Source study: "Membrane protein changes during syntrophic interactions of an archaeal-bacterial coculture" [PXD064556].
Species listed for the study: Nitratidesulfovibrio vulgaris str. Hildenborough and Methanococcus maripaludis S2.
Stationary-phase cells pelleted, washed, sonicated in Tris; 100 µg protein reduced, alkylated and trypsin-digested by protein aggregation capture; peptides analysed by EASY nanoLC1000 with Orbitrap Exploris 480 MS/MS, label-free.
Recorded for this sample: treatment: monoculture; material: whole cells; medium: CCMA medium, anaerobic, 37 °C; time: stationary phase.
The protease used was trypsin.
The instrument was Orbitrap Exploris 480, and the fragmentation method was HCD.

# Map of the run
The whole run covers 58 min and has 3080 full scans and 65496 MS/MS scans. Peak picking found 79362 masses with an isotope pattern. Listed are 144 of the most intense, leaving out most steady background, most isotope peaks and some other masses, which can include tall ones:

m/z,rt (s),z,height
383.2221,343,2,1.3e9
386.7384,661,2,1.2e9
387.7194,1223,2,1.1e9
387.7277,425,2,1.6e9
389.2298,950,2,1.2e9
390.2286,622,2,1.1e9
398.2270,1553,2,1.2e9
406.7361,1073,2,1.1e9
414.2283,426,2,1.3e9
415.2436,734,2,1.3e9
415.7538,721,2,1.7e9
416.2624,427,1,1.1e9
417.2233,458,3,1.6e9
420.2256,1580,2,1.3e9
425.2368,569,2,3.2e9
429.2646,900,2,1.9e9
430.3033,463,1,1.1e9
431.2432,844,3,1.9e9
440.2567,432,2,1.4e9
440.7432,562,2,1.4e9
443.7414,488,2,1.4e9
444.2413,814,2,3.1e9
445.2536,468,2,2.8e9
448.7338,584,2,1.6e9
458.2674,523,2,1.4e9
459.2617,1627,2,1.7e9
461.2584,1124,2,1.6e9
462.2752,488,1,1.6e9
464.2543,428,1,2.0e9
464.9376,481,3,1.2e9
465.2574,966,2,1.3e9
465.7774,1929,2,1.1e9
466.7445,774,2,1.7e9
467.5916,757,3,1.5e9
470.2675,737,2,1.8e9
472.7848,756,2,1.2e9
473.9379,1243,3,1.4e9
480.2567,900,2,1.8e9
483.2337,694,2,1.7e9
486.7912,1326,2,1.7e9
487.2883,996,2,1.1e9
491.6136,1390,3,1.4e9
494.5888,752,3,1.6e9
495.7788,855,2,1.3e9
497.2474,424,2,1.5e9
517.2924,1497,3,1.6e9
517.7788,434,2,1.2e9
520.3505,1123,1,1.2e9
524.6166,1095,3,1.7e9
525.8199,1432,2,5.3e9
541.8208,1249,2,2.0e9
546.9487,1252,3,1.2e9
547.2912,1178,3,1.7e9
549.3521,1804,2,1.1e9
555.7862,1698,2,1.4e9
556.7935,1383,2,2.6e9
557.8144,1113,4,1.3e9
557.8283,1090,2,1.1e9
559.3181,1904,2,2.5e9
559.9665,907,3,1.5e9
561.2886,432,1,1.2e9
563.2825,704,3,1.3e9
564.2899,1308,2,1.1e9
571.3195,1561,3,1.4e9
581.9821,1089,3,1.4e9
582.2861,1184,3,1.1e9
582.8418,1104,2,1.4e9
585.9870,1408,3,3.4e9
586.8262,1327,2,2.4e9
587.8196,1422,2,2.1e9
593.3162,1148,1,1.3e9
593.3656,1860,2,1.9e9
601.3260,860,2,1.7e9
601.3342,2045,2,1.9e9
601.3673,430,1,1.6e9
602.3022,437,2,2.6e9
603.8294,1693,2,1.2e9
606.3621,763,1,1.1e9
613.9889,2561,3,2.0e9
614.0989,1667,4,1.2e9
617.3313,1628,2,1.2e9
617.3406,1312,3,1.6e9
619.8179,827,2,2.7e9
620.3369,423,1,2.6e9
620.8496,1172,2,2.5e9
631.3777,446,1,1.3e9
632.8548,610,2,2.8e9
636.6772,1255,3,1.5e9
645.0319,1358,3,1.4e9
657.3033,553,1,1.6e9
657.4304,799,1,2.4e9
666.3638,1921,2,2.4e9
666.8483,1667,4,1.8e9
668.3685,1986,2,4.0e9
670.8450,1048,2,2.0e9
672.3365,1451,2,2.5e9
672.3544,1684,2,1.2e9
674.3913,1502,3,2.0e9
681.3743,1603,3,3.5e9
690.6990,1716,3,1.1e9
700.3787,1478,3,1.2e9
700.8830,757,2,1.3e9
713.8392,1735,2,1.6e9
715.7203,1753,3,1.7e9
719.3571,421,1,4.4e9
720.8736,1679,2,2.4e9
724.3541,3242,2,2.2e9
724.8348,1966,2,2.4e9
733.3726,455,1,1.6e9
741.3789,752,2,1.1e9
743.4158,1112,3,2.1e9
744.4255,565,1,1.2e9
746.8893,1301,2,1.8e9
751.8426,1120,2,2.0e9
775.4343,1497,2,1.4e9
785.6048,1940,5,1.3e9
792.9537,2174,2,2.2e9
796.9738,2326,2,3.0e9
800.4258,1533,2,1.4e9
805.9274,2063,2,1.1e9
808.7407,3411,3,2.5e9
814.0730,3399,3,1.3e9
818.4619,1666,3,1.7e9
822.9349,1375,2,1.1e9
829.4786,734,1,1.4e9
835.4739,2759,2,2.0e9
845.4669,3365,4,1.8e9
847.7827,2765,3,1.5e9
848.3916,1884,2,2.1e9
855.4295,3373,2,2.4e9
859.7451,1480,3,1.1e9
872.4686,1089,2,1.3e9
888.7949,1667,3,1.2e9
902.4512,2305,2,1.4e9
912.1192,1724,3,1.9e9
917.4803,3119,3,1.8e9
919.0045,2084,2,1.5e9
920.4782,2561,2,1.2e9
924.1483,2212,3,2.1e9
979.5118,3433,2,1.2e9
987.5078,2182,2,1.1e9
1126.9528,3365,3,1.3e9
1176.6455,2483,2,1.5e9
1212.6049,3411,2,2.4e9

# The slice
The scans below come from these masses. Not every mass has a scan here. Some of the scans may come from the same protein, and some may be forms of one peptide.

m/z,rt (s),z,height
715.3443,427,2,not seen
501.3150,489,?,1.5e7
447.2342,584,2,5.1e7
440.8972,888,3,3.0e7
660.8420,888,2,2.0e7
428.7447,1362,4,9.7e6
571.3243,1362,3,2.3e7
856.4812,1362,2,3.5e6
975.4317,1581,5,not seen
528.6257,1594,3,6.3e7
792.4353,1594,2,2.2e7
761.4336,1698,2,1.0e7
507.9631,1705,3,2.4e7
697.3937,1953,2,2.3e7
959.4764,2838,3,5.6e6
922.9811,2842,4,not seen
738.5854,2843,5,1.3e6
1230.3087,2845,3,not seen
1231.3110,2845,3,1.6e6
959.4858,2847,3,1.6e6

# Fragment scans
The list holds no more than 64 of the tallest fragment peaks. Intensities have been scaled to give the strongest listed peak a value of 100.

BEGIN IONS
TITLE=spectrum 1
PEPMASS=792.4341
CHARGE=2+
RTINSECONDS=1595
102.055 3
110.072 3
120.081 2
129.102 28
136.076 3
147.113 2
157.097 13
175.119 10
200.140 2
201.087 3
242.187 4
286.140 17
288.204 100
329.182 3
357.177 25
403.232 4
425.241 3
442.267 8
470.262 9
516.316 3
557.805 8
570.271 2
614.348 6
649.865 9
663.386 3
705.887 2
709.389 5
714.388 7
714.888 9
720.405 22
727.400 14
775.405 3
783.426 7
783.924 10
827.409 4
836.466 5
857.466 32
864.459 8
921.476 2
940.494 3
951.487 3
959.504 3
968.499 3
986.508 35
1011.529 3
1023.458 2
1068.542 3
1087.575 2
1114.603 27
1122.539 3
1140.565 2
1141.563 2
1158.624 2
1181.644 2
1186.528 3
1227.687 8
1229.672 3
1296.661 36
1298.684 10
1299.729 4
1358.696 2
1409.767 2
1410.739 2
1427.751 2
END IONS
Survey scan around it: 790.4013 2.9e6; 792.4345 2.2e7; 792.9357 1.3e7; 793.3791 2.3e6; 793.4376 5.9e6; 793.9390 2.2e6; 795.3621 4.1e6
Ranking:
1. GVEALKEHGFLDIR, probability 0.99
Peaks accounted for: y1 (175.12); y2 (288.20); y3 (403.23); y4 (516.32); y5 (663.39); y6 (720.41); y7 (857.47); y8 (986.51); y9 (1114.60); y9++ (557.81); y10 (1227.69); y10++ (614.35); y11++ (649.87); y12++ (714.39); b2 (157.10); b3 (286.14); b4 (357.18); b5 (470.26); b7 (727.40); b8 (864.46); b9 (921.48); b10 (1068.54); b11 (1181.64); b12 (1296.66); y8-H2O (968.50); y12-NH3 (1410.74); b7-H2O (709.39); a2 (129.10); a4 (329.18); a5 (442.27); a8 (836.47); p-H2O++ (783.43); p-NH3++ (783.92); int EA (201.09); int LK (242.19); imm. E (102.06); imm. H (110.07); imm. F (120.08); y12++ 13C (714.89)

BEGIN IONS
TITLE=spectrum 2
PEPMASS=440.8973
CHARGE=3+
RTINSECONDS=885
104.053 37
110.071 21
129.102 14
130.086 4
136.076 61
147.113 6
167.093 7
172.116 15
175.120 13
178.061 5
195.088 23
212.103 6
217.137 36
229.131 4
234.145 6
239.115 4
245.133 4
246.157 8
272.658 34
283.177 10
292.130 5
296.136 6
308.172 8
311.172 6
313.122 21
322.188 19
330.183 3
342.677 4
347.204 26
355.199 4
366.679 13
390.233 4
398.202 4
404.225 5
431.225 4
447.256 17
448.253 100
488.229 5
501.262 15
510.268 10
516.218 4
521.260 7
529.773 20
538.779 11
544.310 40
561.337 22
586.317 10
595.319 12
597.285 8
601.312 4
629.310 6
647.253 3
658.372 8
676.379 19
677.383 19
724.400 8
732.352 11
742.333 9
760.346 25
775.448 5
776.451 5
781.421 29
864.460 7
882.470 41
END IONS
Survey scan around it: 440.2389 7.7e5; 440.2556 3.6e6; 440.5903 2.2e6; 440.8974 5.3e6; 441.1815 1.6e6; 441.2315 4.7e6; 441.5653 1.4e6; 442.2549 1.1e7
Ranking:
1. MIGHTGYITTAR, probability 0.99
Peaks accounted for: y1 (175.12); y2 (246.16); y3 (347.20); y4 (448.25); y5 (561.34); y6 (724.40); y7 (781.42); y8 (882.47); y9++ (510.27); y10++ (538.78); y11++ (595.32); b2 (245.13); b6 (597.29); b7 (760.35); y2-NH3 (229.13); y4-NH3 (431.23); y5-NH3 (544.31); y5-NH3++ (272.66); y8-H2O (864.46); y9-H2O++ (501.26); y10-H2O++ (529.77); y11-H2O++ (586.32); b7-H2O (742.33); a2 (217.14); a7 (732.35); int GH-CO (167.09); int GH (195.09); int HT (239.12); int GHT (296.14); int IGH (308.17); imm. M (104.05); imm. H (110.07); imm. Y (136.08)
Probably co-isolated: AIHPVTGVPGGVSK (3+), giving y1 (147.11); y2 (234.15); b3 (322.19); y4 (390.23); y5 (447.26); b7 (676.38); b8 (775.45)

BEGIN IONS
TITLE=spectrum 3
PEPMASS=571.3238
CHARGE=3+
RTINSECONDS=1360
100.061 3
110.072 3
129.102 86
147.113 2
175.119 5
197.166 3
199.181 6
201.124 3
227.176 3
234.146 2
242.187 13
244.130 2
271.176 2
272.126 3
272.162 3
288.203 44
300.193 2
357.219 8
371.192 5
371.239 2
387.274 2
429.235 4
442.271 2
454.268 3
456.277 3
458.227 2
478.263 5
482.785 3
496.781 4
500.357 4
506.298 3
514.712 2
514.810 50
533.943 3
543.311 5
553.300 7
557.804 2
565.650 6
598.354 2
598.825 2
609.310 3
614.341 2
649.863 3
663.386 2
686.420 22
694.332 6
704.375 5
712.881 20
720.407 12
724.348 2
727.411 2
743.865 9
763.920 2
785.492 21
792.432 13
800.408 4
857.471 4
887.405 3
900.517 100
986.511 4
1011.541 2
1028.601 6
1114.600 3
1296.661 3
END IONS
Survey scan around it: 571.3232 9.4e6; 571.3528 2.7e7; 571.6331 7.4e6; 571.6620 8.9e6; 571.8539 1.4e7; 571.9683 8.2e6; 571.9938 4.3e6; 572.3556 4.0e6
Relative to scan 1, this peptide measures about 128.10 Da heavier. Shared peaks include scan 1's y5, y6, y7, y8, y9, y9++, y10++ and y11++. Moved by the same mass: scan 1's b5 to 598.35 (b6 here).
Ranking:
1. KGVEALKEHGFLDIR, probability 0.99
Peaks accounted for: y1 (175.12); y2 (288.20); y5 (663.39); y6 (720.41); y7 (857.47); y7++ (429.24); y8 (986.51); y9 (1114.60); y9++ (557.80); y10++ (614.34); y11++ (649.86); y13++ (763.92); y14++ (792.43); b6 (598.35); b9++ (496.78); b11++ (598.83); b13++ (712.88); y2-NH3 (271.18); b13-NH3++ (704.38); p-NH3+++ (565.65); imm. H (110.07)
Probably co-isolated: IKDVDALVIR (2+), giving b2 (242.19); y3 (387.27); y4 (500.36); y6 (686.42); y7 (785.49); y8 (900.52)

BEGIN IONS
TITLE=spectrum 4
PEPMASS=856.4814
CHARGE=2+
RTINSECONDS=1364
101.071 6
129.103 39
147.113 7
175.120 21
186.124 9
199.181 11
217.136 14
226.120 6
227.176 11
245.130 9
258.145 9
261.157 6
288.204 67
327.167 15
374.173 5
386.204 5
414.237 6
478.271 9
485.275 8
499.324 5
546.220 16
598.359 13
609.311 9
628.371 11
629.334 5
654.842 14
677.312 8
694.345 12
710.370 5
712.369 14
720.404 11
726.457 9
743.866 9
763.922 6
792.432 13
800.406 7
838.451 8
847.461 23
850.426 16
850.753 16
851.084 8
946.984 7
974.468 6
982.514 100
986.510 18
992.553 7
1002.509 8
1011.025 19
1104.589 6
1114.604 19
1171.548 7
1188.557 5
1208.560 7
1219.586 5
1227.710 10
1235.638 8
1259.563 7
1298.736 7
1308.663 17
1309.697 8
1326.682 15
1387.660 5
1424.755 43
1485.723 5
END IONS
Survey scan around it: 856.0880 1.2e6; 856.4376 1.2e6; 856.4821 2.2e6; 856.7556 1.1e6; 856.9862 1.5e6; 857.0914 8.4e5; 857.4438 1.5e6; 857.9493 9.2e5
The same neutral mass as scan 3, in a different charge state and at about the same time. Recurring here: that scan's b6, y1, y2, y6, y8, y9, y13++ and y14++.
Ranking:
1. KGVEALKEHGFLDIR, probability 0.99
Peaks accounted for: y1 (175.12); y2 (288.20); y6 (720.40); y8 (986.51); y9 (1114.60); y11 (1298.74); y13++ (763.92); y14++ (792.43); b2 (186.12); b4 (414.24); b5 (485.28); b6 (598.36); b7 (726.46); b9 (992.55); b13 (1424.76); y3-NH3 (386.20)
Probably co-isolated: ILVKDKEYDMPFSK (2+), giving y1 (147.11); b2 (227.18); y4 (478.27); y5 (609.31); b9 (1104.59); b10 (1235.64); y10 (1259.56); y11 (1387.66)

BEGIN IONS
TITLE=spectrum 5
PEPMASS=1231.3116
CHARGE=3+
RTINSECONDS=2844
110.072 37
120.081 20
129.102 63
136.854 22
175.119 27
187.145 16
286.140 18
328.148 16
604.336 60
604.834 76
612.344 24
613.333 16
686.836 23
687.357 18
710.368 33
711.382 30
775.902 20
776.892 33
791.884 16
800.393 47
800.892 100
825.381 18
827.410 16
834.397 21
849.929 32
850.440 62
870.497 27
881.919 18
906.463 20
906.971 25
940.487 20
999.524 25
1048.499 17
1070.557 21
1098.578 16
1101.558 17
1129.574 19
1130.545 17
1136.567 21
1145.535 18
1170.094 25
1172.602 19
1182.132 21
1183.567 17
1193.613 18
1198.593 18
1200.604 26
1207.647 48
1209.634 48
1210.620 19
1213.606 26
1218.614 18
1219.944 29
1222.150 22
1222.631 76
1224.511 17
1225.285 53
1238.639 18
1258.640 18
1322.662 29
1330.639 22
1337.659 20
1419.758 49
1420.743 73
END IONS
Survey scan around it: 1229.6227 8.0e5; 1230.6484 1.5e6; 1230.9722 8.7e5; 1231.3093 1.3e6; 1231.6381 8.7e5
Ranking:
1. IGDITEKIEEENIDVLVLDMPDPWNVVEHAKK isolated at M+3, probability 0.90
Peaks accounted for: y5 (612.34); y10 (1207.65); y10++ (604.34); y11 (1322.66); y12 (1419.76); y12++ (710.37); y13++ (775.90); b3 (286.14); b8 (870.50); b9 (999.52); b14++ (800.39); b15++ (849.93); b16++ (906.46); y1-H2O (129.10); b14-NH3++ (791.88); imm. H (110.07); y10++ 13C (604.83); b14++ 13C (800.89); b16++ 13C (906.97)

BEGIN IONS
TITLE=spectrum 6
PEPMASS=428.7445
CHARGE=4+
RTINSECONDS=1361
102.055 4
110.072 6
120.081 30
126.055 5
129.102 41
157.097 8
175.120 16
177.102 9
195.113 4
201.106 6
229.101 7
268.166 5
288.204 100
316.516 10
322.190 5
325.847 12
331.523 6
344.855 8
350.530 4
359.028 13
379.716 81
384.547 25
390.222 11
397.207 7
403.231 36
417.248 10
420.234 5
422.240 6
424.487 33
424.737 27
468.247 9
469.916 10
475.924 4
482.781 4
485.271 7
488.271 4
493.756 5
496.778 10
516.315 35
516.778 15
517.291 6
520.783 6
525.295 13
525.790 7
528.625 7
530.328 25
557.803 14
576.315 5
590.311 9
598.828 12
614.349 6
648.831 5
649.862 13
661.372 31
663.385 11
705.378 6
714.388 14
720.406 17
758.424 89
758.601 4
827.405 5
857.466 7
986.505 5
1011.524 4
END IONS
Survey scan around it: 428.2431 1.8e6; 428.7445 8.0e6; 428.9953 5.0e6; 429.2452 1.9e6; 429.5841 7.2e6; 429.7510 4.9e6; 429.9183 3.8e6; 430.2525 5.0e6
Same neutral mass as scan 4, at another charge and at about the same time. Recurring here: scan 4's b5, y1, y2, y6 and y8.
Ranking:
1. KGVEALKEHGFLDIR, probability 0.99
Peaks accounted for: y1 (175.12); y2 (288.20); y3 (403.23); y4 (516.32); y5 (663.39); y6 (720.41); y7 (857.47); y8 (986.51); y8++ (493.76); y9++ (557.80); y10++ (614.35); y11++ (649.86); y12++ (714.39); y14+++ (528.63); b5 (485.27); b9++ (496.78); b9+++ (331.52); b10++ (525.30); b10+++ (350.53); b11++ (598.83); y7-H2O++ (420.23); y12-H2O++ (705.38); b3-NH3 (268.17); b4-NH3 (397.21); b5-NH3 (468.25); b9-NH3++ (488.27); b10-NH3++ (516.78); b11-NH3++ (590.31); p-NH3++++ (424.49); int GV-CO (129.10); int GV (157.10); imm. E (102.06); imm. H (110.07); imm. F (120.08); p-NH3++++ 13C (424.74)

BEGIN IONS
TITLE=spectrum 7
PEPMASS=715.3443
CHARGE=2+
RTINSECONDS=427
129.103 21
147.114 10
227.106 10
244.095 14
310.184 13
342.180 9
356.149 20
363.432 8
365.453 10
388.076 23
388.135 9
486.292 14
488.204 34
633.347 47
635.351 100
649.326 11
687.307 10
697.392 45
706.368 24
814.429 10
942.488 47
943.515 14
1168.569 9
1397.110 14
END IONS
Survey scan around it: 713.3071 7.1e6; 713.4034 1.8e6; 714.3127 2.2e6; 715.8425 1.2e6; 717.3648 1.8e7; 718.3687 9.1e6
Ranking:
1. KPKETTEQPEEN, probability 0.90
Peaks accounted for: y4 (488.20); b7 (814.43); b8 (942.49); b10 (1168.57); b11++ (649.33); y2-H2O (244.10)

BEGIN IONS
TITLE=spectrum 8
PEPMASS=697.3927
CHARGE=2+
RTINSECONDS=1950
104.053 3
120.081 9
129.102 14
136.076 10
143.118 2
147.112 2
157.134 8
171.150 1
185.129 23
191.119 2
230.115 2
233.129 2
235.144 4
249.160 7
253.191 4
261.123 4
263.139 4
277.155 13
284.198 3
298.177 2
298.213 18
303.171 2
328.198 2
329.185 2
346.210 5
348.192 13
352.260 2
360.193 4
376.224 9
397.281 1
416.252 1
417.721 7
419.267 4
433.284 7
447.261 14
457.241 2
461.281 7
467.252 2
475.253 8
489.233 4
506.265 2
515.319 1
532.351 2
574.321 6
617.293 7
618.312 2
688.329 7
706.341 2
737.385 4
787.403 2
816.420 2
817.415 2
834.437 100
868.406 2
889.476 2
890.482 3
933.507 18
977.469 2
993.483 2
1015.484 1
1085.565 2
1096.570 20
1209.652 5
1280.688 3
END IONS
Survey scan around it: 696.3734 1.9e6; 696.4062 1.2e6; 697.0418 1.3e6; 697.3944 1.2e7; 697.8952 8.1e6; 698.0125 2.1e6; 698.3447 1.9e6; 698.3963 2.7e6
Ranking:
1. IAIYVPYVEQAK, probability 0.99
Peaks accounted for: y1 (147.11); y3 (346.21); y4 (475.25); y5 (574.32); y6 (737.39); y7 (834.44); y7++ (417.72); y8 (933.51); y8++ (467.25); y9 (1096.57); y10 (1209.65); y11 (1280.69); b2 (185.13); b3 (298.21); b4 (461.28); y1-H2O (129.10); y3-H2O (328.20); y3-NH3 (329.19); y4-H2O (457.24); y6-H2O++ (360.19); y7-H2O (816.42); y7-NH3 (817.42); a2 (157.13); a4 (433.28); int PY-CO (233.13); int YV-CO (235.14); int IY-CO (249.16); int PY (261.12); int YV (263.14); int IY (277.16); int AIY (348.19); int IYV (376.22); int AIYV (447.26); int PYVE (489.23); int PYVEQ (617.29); int PYVEQA (688.33); imm. Y (136.08)

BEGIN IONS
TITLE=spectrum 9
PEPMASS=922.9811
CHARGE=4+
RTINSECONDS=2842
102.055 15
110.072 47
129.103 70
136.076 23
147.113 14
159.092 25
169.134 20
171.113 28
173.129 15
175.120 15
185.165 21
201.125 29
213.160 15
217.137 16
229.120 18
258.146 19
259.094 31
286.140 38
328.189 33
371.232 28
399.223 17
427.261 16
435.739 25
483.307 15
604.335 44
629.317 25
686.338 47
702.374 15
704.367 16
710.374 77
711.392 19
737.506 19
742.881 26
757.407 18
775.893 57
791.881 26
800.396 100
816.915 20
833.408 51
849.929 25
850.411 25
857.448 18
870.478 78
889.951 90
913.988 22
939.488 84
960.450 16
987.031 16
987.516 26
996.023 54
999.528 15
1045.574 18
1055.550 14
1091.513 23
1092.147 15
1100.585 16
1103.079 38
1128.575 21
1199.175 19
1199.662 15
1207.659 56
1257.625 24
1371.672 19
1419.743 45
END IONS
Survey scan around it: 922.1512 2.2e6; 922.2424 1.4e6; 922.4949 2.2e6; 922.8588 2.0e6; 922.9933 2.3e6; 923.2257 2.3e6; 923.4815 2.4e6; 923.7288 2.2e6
Ranking:
1. IGDITEKIEEENIDVLVLDMPDPWNVVEHAKK, probability 0.99
Peaks accounted for: y1 (147.11); y4 (483.31); y10 (1207.66); y10++ (604.34); y12 (1419.74); y12++ (710.37); y13++ (775.89); y14++ (833.41); y15++ (889.95); y16++ (939.49); y17++ (996.02); y18++ (1045.57); y19++ (1103.08); b2 (171.11); b3 (286.14); b4 (399.22); b6 (629.32); b7 (757.41); b9 (999.53); b10 (1128.58); b11 (1257.63); b12 (1371.67); b12++ (686.34); b13++ (742.88); b14++ (800.40); b15++ (849.93); y1-H2O (129.10); y17-H2O++ (987.03); y17-NH3++ (987.52); b14-NH3++ (791.88); a3 (258.15); a4 (371.23); a10 (1100.59); int VL-CO (185.17); int DI-CO (201.13); int VL (213.16); int DI (229.12); int EE (259.09); int IDV (328.19); imm. E (102.06); imm. H (110.07); imm. W (159.09)

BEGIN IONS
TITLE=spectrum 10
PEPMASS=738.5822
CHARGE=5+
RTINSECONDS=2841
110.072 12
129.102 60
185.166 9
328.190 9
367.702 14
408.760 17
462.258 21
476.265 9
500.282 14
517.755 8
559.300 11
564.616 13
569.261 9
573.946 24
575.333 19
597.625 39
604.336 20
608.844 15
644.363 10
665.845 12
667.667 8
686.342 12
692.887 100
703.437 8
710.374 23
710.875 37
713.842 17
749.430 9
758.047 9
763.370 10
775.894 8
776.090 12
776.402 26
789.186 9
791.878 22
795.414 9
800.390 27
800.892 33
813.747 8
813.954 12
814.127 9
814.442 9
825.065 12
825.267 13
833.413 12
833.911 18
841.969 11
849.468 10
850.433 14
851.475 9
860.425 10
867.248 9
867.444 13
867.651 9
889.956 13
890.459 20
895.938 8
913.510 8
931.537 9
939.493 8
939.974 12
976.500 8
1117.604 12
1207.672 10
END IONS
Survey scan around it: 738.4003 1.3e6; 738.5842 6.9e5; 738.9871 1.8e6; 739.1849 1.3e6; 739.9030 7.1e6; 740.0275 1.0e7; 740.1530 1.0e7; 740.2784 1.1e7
The same neutral mass as scan 9, in a different charge state and at about the same time. The peaks in common include scan 9's b14++, y10, y10++, y12++, y13++, y14++, y15++ and y16++.
Ranking:
1. IGDITEKIEEENIDVLVLDMPDPWNVVEHAKK, probability 0.90
Peaks accounted for: y10 (1207.67); y10++ (604.34); y12++ (710.37); y13++ (775.89); y14++ (833.41); y15++ (889.96); y16++ (939.49); b5 (500.28); b12++ (686.34); b14++ (800.39); y1-H2O (129.10); b14-NH3++ (791.88); imm. H (110.07); y12++ 13C (710.88); b14++ 13C (800.89); y14++ 13C (833.91); y15++ 13C (890.46)

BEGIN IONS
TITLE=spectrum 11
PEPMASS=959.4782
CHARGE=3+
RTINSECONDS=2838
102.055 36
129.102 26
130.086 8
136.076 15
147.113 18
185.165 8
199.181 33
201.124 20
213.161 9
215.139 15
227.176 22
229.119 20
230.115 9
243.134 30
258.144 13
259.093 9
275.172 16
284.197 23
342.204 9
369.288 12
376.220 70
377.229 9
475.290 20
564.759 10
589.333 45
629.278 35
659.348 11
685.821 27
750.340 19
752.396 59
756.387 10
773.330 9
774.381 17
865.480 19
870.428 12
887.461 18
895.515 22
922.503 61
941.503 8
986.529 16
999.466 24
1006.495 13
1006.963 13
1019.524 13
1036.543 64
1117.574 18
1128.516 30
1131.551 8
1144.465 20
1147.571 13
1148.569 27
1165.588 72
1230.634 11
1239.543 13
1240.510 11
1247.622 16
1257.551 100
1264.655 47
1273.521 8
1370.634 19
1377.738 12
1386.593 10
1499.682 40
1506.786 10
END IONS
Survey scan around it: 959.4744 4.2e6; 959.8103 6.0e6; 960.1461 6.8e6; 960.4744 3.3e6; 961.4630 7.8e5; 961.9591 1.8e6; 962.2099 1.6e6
Ranking:
1. IIGIDDENEEEIEIVENGLYNVTQK, probability 0.99
Peaks accounted for: y1 (147.11); y2 (275.17); y3 (376.22); y4 (475.29); y5 (589.33); y6 (752.40); y7 (865.48); y8 (922.50); y9 (1036.54); y10 (1165.59); y11 (1264.66); y12 (1377.74); y13 (1506.79); b2 (227.18); b3 (284.20); b7 (756.39); b8 (870.43); b9 (999.47); b10 (1128.52); b11 (1257.55); b12 (1370.63); b13 (1499.68); y1-H2O (129.10); y1-NH3 (130.09); y2-NH3 (258.14); y9-NH3 (1019.52); y10-H2O (1147.57); y10-NH3 (1148.57); y11-NH3 (1247.62); b11-H2O (1239.54); a2 (199.18); int IV-CO (185.17); int VT (201.12); int IV (213.16); int EI-CO (215.14); int ID (229.12); int TQ (230.12); int EI (243.13); int EE (259.09); int EIV (342.20); imm. E (102.06); imm. Y (136.08)

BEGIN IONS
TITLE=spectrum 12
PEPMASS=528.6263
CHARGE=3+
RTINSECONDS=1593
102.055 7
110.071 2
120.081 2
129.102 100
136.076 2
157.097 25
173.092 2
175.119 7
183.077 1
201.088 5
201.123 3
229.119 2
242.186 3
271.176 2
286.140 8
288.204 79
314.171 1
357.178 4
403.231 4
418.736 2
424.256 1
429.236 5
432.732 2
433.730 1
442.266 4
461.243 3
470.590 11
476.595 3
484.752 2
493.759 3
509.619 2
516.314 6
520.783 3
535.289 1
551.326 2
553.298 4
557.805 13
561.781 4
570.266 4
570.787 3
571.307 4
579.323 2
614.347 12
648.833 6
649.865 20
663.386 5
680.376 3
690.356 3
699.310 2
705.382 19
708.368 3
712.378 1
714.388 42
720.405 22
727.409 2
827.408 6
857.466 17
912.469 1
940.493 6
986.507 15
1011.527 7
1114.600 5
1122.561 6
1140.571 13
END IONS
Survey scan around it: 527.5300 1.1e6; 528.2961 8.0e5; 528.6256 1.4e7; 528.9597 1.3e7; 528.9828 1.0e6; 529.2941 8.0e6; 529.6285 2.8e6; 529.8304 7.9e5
Same neutral mass as scan 1, in a different charge state and at about the same time. Shared peaks include scan 1's y6, y7, y8, y9, y9++, y10++, y11++ and y12++.
Ranking:
1. GVEALKEHGFLDIR, probability 0.99
Peaks accounted for: y1 (175.12); y2 (288.20); y3 (403.23); y4 (516.31); y5 (663.39); y6 (720.41); y7 (857.47); y7++ (429.24); y8 (986.51); y8++ (493.76); y9 (1114.60); y9++ (557.81); y10++ (614.35); y11++ (649.87); y12++ (714.39); y12+++ (476.60); y13+++ (509.62); b2 (157.10); b3 (286.14); b4 (357.18); b8++ (432.73); b9++ (461.24); b12++ (648.83); b13++ (705.38); y2-NH3 (271.18); y8-H2O++ (484.75); a2 (129.10); int EA-CO (173.09); int EA-H2O (183.08); int EA (201.09); int VE-CO (201.12); int VE (229.12); int LK (242.19); int EAL (314.17); int EALK (442.27); imm. E (102.06); imm. H (110.07); imm. F (120.08)

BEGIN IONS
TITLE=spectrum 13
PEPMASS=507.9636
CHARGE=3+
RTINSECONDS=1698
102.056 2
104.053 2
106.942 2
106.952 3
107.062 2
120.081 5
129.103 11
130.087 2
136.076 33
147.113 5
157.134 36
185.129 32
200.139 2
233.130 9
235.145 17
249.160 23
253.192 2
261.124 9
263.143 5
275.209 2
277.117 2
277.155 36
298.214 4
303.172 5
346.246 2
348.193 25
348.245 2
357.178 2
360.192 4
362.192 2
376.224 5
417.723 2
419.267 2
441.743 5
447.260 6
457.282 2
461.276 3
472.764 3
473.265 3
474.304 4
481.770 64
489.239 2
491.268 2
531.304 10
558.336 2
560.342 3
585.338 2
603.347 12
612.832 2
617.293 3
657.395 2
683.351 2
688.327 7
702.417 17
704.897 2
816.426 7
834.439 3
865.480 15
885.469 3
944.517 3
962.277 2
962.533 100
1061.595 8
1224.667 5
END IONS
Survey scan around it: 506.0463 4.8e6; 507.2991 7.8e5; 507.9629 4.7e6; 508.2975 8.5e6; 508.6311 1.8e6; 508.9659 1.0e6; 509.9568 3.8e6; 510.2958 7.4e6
Relative to scan 8, the neutral mass is about 128.10 Da heavier. The peaks in common include that scan's b2, b3, b4 and y1. Moved by the same mass: that scan's y3 to 474.30 (y4 here), y4 to 603.35 (y5 here), y5 to 702.42 (y6 here), y6 to 865.48 (y7 here), y7 to 962.53 (y8 here).
Ranking:
1. IAIYVPYVEQAKK, probability 0.99
Peaks accounted for: y1 (147.11); y2 (275.21); y3 (346.25); y4 (474.30); y5 (603.35); y6 (702.42); y7 (865.48); y8 (962.53); y8++ (481.77); y9 (1061.60); y9++ (531.30); y10 (1224.67); y10++ (612.83); y12++ (704.90); b2 (185.13); b3 (298.21); b4 (461.28); b5 (560.34); b6 (657.40); y1-H2O (129.10); y1-NH3 (130.09); y4-NH3 (457.28); y5-H2O (585.34); y8-H2O (944.52); y8-H2O++ (472.76); a2 (157.13); int AK (200.14); int PY-CO (233.13); int IY-CO (249.16); int PY (261.12); int IY (277.16); int AIY (348.19); int VEQ (357.18); int YVP (360.19); int IYV (376.22); int AIYV (447.26); int PYVE (489.24); int PYVEQ (617.29); int PYVEQA (688.33); imm. E (102.06); imm. Y (136.08); y8-H2O++ 13C (473.27)

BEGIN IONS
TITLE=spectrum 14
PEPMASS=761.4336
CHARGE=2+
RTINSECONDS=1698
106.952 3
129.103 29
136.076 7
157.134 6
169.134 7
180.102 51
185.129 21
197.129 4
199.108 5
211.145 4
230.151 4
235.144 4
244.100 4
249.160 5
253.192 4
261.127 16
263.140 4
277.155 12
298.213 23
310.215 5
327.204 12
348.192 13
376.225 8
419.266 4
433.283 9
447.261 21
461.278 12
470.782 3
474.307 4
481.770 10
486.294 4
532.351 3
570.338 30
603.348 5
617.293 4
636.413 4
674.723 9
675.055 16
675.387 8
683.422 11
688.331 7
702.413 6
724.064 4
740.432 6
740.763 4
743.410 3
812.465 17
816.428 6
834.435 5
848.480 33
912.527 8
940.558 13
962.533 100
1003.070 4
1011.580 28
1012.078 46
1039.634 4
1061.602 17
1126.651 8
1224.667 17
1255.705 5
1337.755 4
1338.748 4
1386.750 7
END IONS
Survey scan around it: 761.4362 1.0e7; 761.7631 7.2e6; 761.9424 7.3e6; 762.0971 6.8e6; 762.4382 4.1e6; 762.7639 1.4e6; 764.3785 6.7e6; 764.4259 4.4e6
The same neutral mass as scan 13, in a different charge state and at about the same time. The peaks in common include that scan's b4, y4, y5, y6, y8, y8++, y9 and y10.
Ranking:
1. IAIYVPYVEQAKK, probability 0.90
Peaks accounted for: y4 (474.31); y5 (603.35); y6 (702.41); y8 (962.53); y8++ (481.77); y9 (1061.60); y10 (1224.67); y11 (1337.76); b2 (185.13); b3 (298.21); b4 (461.28); y1-H2O (129.10); a2 (157.13); a4 (433.28); int AIY (348.19); int IYV (376.23); int AIYV (447.26); int PYVEQ (617.29); int PYVEQA (688.33); imm. Y (136.08); y11 13C (1338.75)
Probably co-isolated: LM[Oxidation]PTKPLVMESVKEIPQLGR (3+), giving b2 (261.13); y5 (570.34); y6 (683.42); y7 (812.47); y8 (940.56); y9 (1039.63); y11 (1255.71); y12 (1386.75)

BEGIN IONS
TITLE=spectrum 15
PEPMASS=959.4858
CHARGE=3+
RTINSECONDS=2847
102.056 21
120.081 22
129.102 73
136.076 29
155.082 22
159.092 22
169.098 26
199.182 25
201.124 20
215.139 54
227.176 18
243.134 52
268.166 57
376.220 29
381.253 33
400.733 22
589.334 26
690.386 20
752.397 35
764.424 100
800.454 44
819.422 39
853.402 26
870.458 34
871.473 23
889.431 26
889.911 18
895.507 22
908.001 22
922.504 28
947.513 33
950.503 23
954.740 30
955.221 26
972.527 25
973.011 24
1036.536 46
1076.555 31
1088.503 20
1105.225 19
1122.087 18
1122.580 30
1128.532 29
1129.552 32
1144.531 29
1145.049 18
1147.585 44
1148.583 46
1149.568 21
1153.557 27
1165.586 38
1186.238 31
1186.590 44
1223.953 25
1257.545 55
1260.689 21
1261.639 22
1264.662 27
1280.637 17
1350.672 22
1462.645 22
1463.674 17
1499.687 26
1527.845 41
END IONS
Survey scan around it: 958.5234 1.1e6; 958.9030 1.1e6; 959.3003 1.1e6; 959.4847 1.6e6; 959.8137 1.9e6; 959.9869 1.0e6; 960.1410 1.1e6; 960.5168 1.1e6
The same precursor as scan 11 and at about the same time. The peaks in common include that scan's b13, y3, y5, y6, y8, y9, y10 and y11.
Ranking:
1. IIGIDDENEEEIEIVENGLYNVTQK, probability 0.90
Peaks accounted for: y3 (376.22); y5 (589.33); y6 (752.40); y8 (922.50); y9 (1036.54); y10 (1165.59); y11 (1264.66); b2 (227.18); b11 (1257.55); b13 (1499.69); y1-H2O (129.10); y10-H2O (1147.59); b8-NH3 (853.40); a2 (199.18); imm. E (102.06); imm. Y (136.08); y10-H2O 13C (1148.58)
Probably co-isolated: TTGNDLEERMESVKDALESSIPGIIAEKEEISSVR (4+), giving y6 (690.39); y7 (819.42); y11 (1260.69); b13 (1462.65); y14 (1527.85)

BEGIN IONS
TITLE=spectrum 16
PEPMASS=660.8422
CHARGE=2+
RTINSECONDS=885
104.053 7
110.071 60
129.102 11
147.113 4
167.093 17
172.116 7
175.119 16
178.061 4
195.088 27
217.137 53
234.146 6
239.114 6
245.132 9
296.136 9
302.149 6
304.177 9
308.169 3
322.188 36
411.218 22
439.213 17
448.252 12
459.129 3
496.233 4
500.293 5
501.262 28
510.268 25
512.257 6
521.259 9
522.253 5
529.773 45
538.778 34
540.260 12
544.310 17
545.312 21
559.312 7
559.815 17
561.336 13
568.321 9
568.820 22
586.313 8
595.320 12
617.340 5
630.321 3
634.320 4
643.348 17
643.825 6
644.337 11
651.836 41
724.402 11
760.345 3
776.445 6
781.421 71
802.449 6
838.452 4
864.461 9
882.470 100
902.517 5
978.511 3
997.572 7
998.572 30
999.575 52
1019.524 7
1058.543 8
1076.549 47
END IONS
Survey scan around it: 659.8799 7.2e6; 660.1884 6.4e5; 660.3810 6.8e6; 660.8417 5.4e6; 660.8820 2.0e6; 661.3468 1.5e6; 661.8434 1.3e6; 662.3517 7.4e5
Same neutral mass as scan 2, in a different charge state and at about the same time. Recurring here: that scan's y4, y5, y6, y7, y8, y9++, y10++ and y11++.
Ranking:
1. MIGHTGYITTAR, probability 0.99
Peaks accounted for: y1 (175.12); y4 (448.25); y5 (561.34); y6 (724.40); y7 (781.42); y8 (882.47); y9 (1019.52); y9++ (510.27); y10 (1076.55); y10++ (538.78); y11++ (595.32); b2 (245.13); b4 (439.21); b5 (540.26); b7 (760.35); y5-NH3 (544.31); y8-H2O (864.46); y9-H2O++ (501.26); y10-H2O (1058.54); y10-H2O++ (529.77); y11-H2O++ (586.31); b5-H2O (522.25); a2 (217.14); a4 (411.22); p-H2O++ (651.84); int GH-CO (167.09); int GH (195.09); int HT (239.11); int GHT (296.14); int IGH (308.17); imm. M (104.05); imm. H (110.07)

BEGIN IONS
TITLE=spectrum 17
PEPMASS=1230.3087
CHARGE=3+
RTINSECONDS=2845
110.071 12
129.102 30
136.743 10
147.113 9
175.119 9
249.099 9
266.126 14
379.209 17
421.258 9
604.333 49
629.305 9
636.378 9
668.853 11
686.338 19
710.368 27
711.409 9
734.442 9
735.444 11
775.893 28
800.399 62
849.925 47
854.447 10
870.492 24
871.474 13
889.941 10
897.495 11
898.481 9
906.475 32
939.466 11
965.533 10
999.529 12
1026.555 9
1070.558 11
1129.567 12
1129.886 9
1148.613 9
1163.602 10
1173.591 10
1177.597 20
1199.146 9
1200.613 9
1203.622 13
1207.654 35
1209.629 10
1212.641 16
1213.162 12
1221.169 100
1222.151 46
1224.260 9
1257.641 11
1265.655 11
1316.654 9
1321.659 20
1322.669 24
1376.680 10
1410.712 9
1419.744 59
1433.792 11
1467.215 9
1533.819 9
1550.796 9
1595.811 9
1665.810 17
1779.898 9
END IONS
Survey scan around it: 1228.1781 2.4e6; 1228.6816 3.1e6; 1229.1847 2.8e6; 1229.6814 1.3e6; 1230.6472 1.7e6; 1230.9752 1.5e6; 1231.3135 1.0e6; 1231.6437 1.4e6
The same neutral mass as scan 9, in a different charge state and at about the same time. Shared peaks include that scan's b15++, y1, y10, y10++, y12, y12++, y13++ and y15++.
Ranking:
1. IGDITEKIEEENIDVLVLDMPDPWNVVEHAKK, probability 0.99
Peaks accounted for: y1 (147.11); y6 (711.41); y10 (1207.65); y10++ (604.33); y11 (1322.67); y12 (1419.74); y12++ (710.37); y13 (1550.80); y13++ (775.89); y14 (1665.81); y15++ (889.94); y16++ (939.47); y30+++ (1173.59); b6 (629.31); b7++ (379.21); b8 (870.49); b9 (999.53); b11 (1257.64); b12++ (686.34); b14++ (800.40); b15++ (849.93); b16++ (906.48); y1-H2O (129.10); y31-NH3++ (1779.90); imm. H (110.07)

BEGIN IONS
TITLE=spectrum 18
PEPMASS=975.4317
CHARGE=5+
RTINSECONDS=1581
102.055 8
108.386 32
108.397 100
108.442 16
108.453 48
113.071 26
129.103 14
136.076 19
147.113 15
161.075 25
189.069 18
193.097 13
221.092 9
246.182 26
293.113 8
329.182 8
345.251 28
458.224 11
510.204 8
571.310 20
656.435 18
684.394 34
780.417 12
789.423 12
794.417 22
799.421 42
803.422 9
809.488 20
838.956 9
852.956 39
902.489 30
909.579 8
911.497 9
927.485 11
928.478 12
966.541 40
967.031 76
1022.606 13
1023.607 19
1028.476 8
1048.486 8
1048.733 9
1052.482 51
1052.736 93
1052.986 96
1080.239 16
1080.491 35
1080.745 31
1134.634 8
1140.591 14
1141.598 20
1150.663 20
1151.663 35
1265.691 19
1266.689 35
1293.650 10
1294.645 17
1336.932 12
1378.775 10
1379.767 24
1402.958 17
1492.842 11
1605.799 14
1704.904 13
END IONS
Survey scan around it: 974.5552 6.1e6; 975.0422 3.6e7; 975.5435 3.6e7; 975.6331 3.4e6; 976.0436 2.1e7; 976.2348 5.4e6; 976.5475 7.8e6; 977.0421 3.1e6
Ranking: unknown

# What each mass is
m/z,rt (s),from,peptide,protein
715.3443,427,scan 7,KPKETTEQPEEN,SAM (And some other nucleotide) binding motif (Q6LXH6)
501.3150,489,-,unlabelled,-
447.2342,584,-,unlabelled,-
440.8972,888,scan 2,MIGHTGYITTAR,SAM (And some other nucleotide) binding motif (Q6LXH6)
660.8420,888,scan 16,MIGHTGYITTAR,SAM (And some other nucleotide) binding motif (Q6LXH6)
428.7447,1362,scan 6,KGVEALKEHGFLDIR,SAM (And some other nucleotide) binding motif (Q6LXH6)
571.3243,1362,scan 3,KGVEALKEHGFLDIR,SAM (And some other nucleotide) binding motif (Q6LXH6)
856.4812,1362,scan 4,KGVEALKEHGFLDIR,SAM (And some other nucleotide) binding motif (Q6LXH6)
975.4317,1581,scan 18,unlabelled,-
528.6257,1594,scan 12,GVEALKEHGFLDIR,SAM (And some other nucleotide) binding motif (Q6LXH6)
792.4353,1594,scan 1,GVEALKEHGFLDIR,SAM (And some other nucleotide) binding motif (Q6LXH6)
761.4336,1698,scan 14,IAIYVPYVEQAKK,SAM (And some other nucleotide) binding motif (Q6LXH6)
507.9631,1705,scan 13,IAIYVPYVEQAKK,SAM (And some other nucleotide) binding motif (Q6LXH6)
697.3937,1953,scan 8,IAIYVPYVEQAK,SAM (And some other nucleotide) binding motif (Q6LXH6)
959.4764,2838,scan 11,IIGIDDENEEEIEIVENGLYNVTQK,SAM (And some other nucleotide) binding motif (Q6LXH6)
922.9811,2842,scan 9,IGDITEKIEEENIDVLVLDMPDPWNVVEHAKK,SAM (And some other nucleotide) binding motif (Q6LXH6)
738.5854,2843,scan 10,IGDITEKIEEENIDVLVLDMPDPWNVVEHAKK,SAM (And some other nucleotide) binding motif (Q6LXH6)
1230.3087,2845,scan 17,IGDITEKIEEENIDVLVLDMPDPWNVVEHAKK,SAM (And some other nucleotide) binding motif (Q6LXH6)
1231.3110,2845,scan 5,IGDITEKIEEENIDVLVLDMPDPWNVVEHAKK isolated at M+3,SAM (And some other nucleotide) binding motif (Q6LXH6)
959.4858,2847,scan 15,IIGIDDENEEEIEIVENGLYNVTQK,SAM (And some other nucleotide) binding motif (Q6LXH6)

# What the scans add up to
- Scans 1, 2, 3, 4, 5, 6, 7, 8, 9, 10, 11, 12, 13, 14, 15, 16 and 17: 8 peptides of SAM (And some other nucleotide) binding motif (MMP1375, Q6LXH6). These scans cover residues 144-200, 209-235, 257-268 and 281-292 of its 292 residues.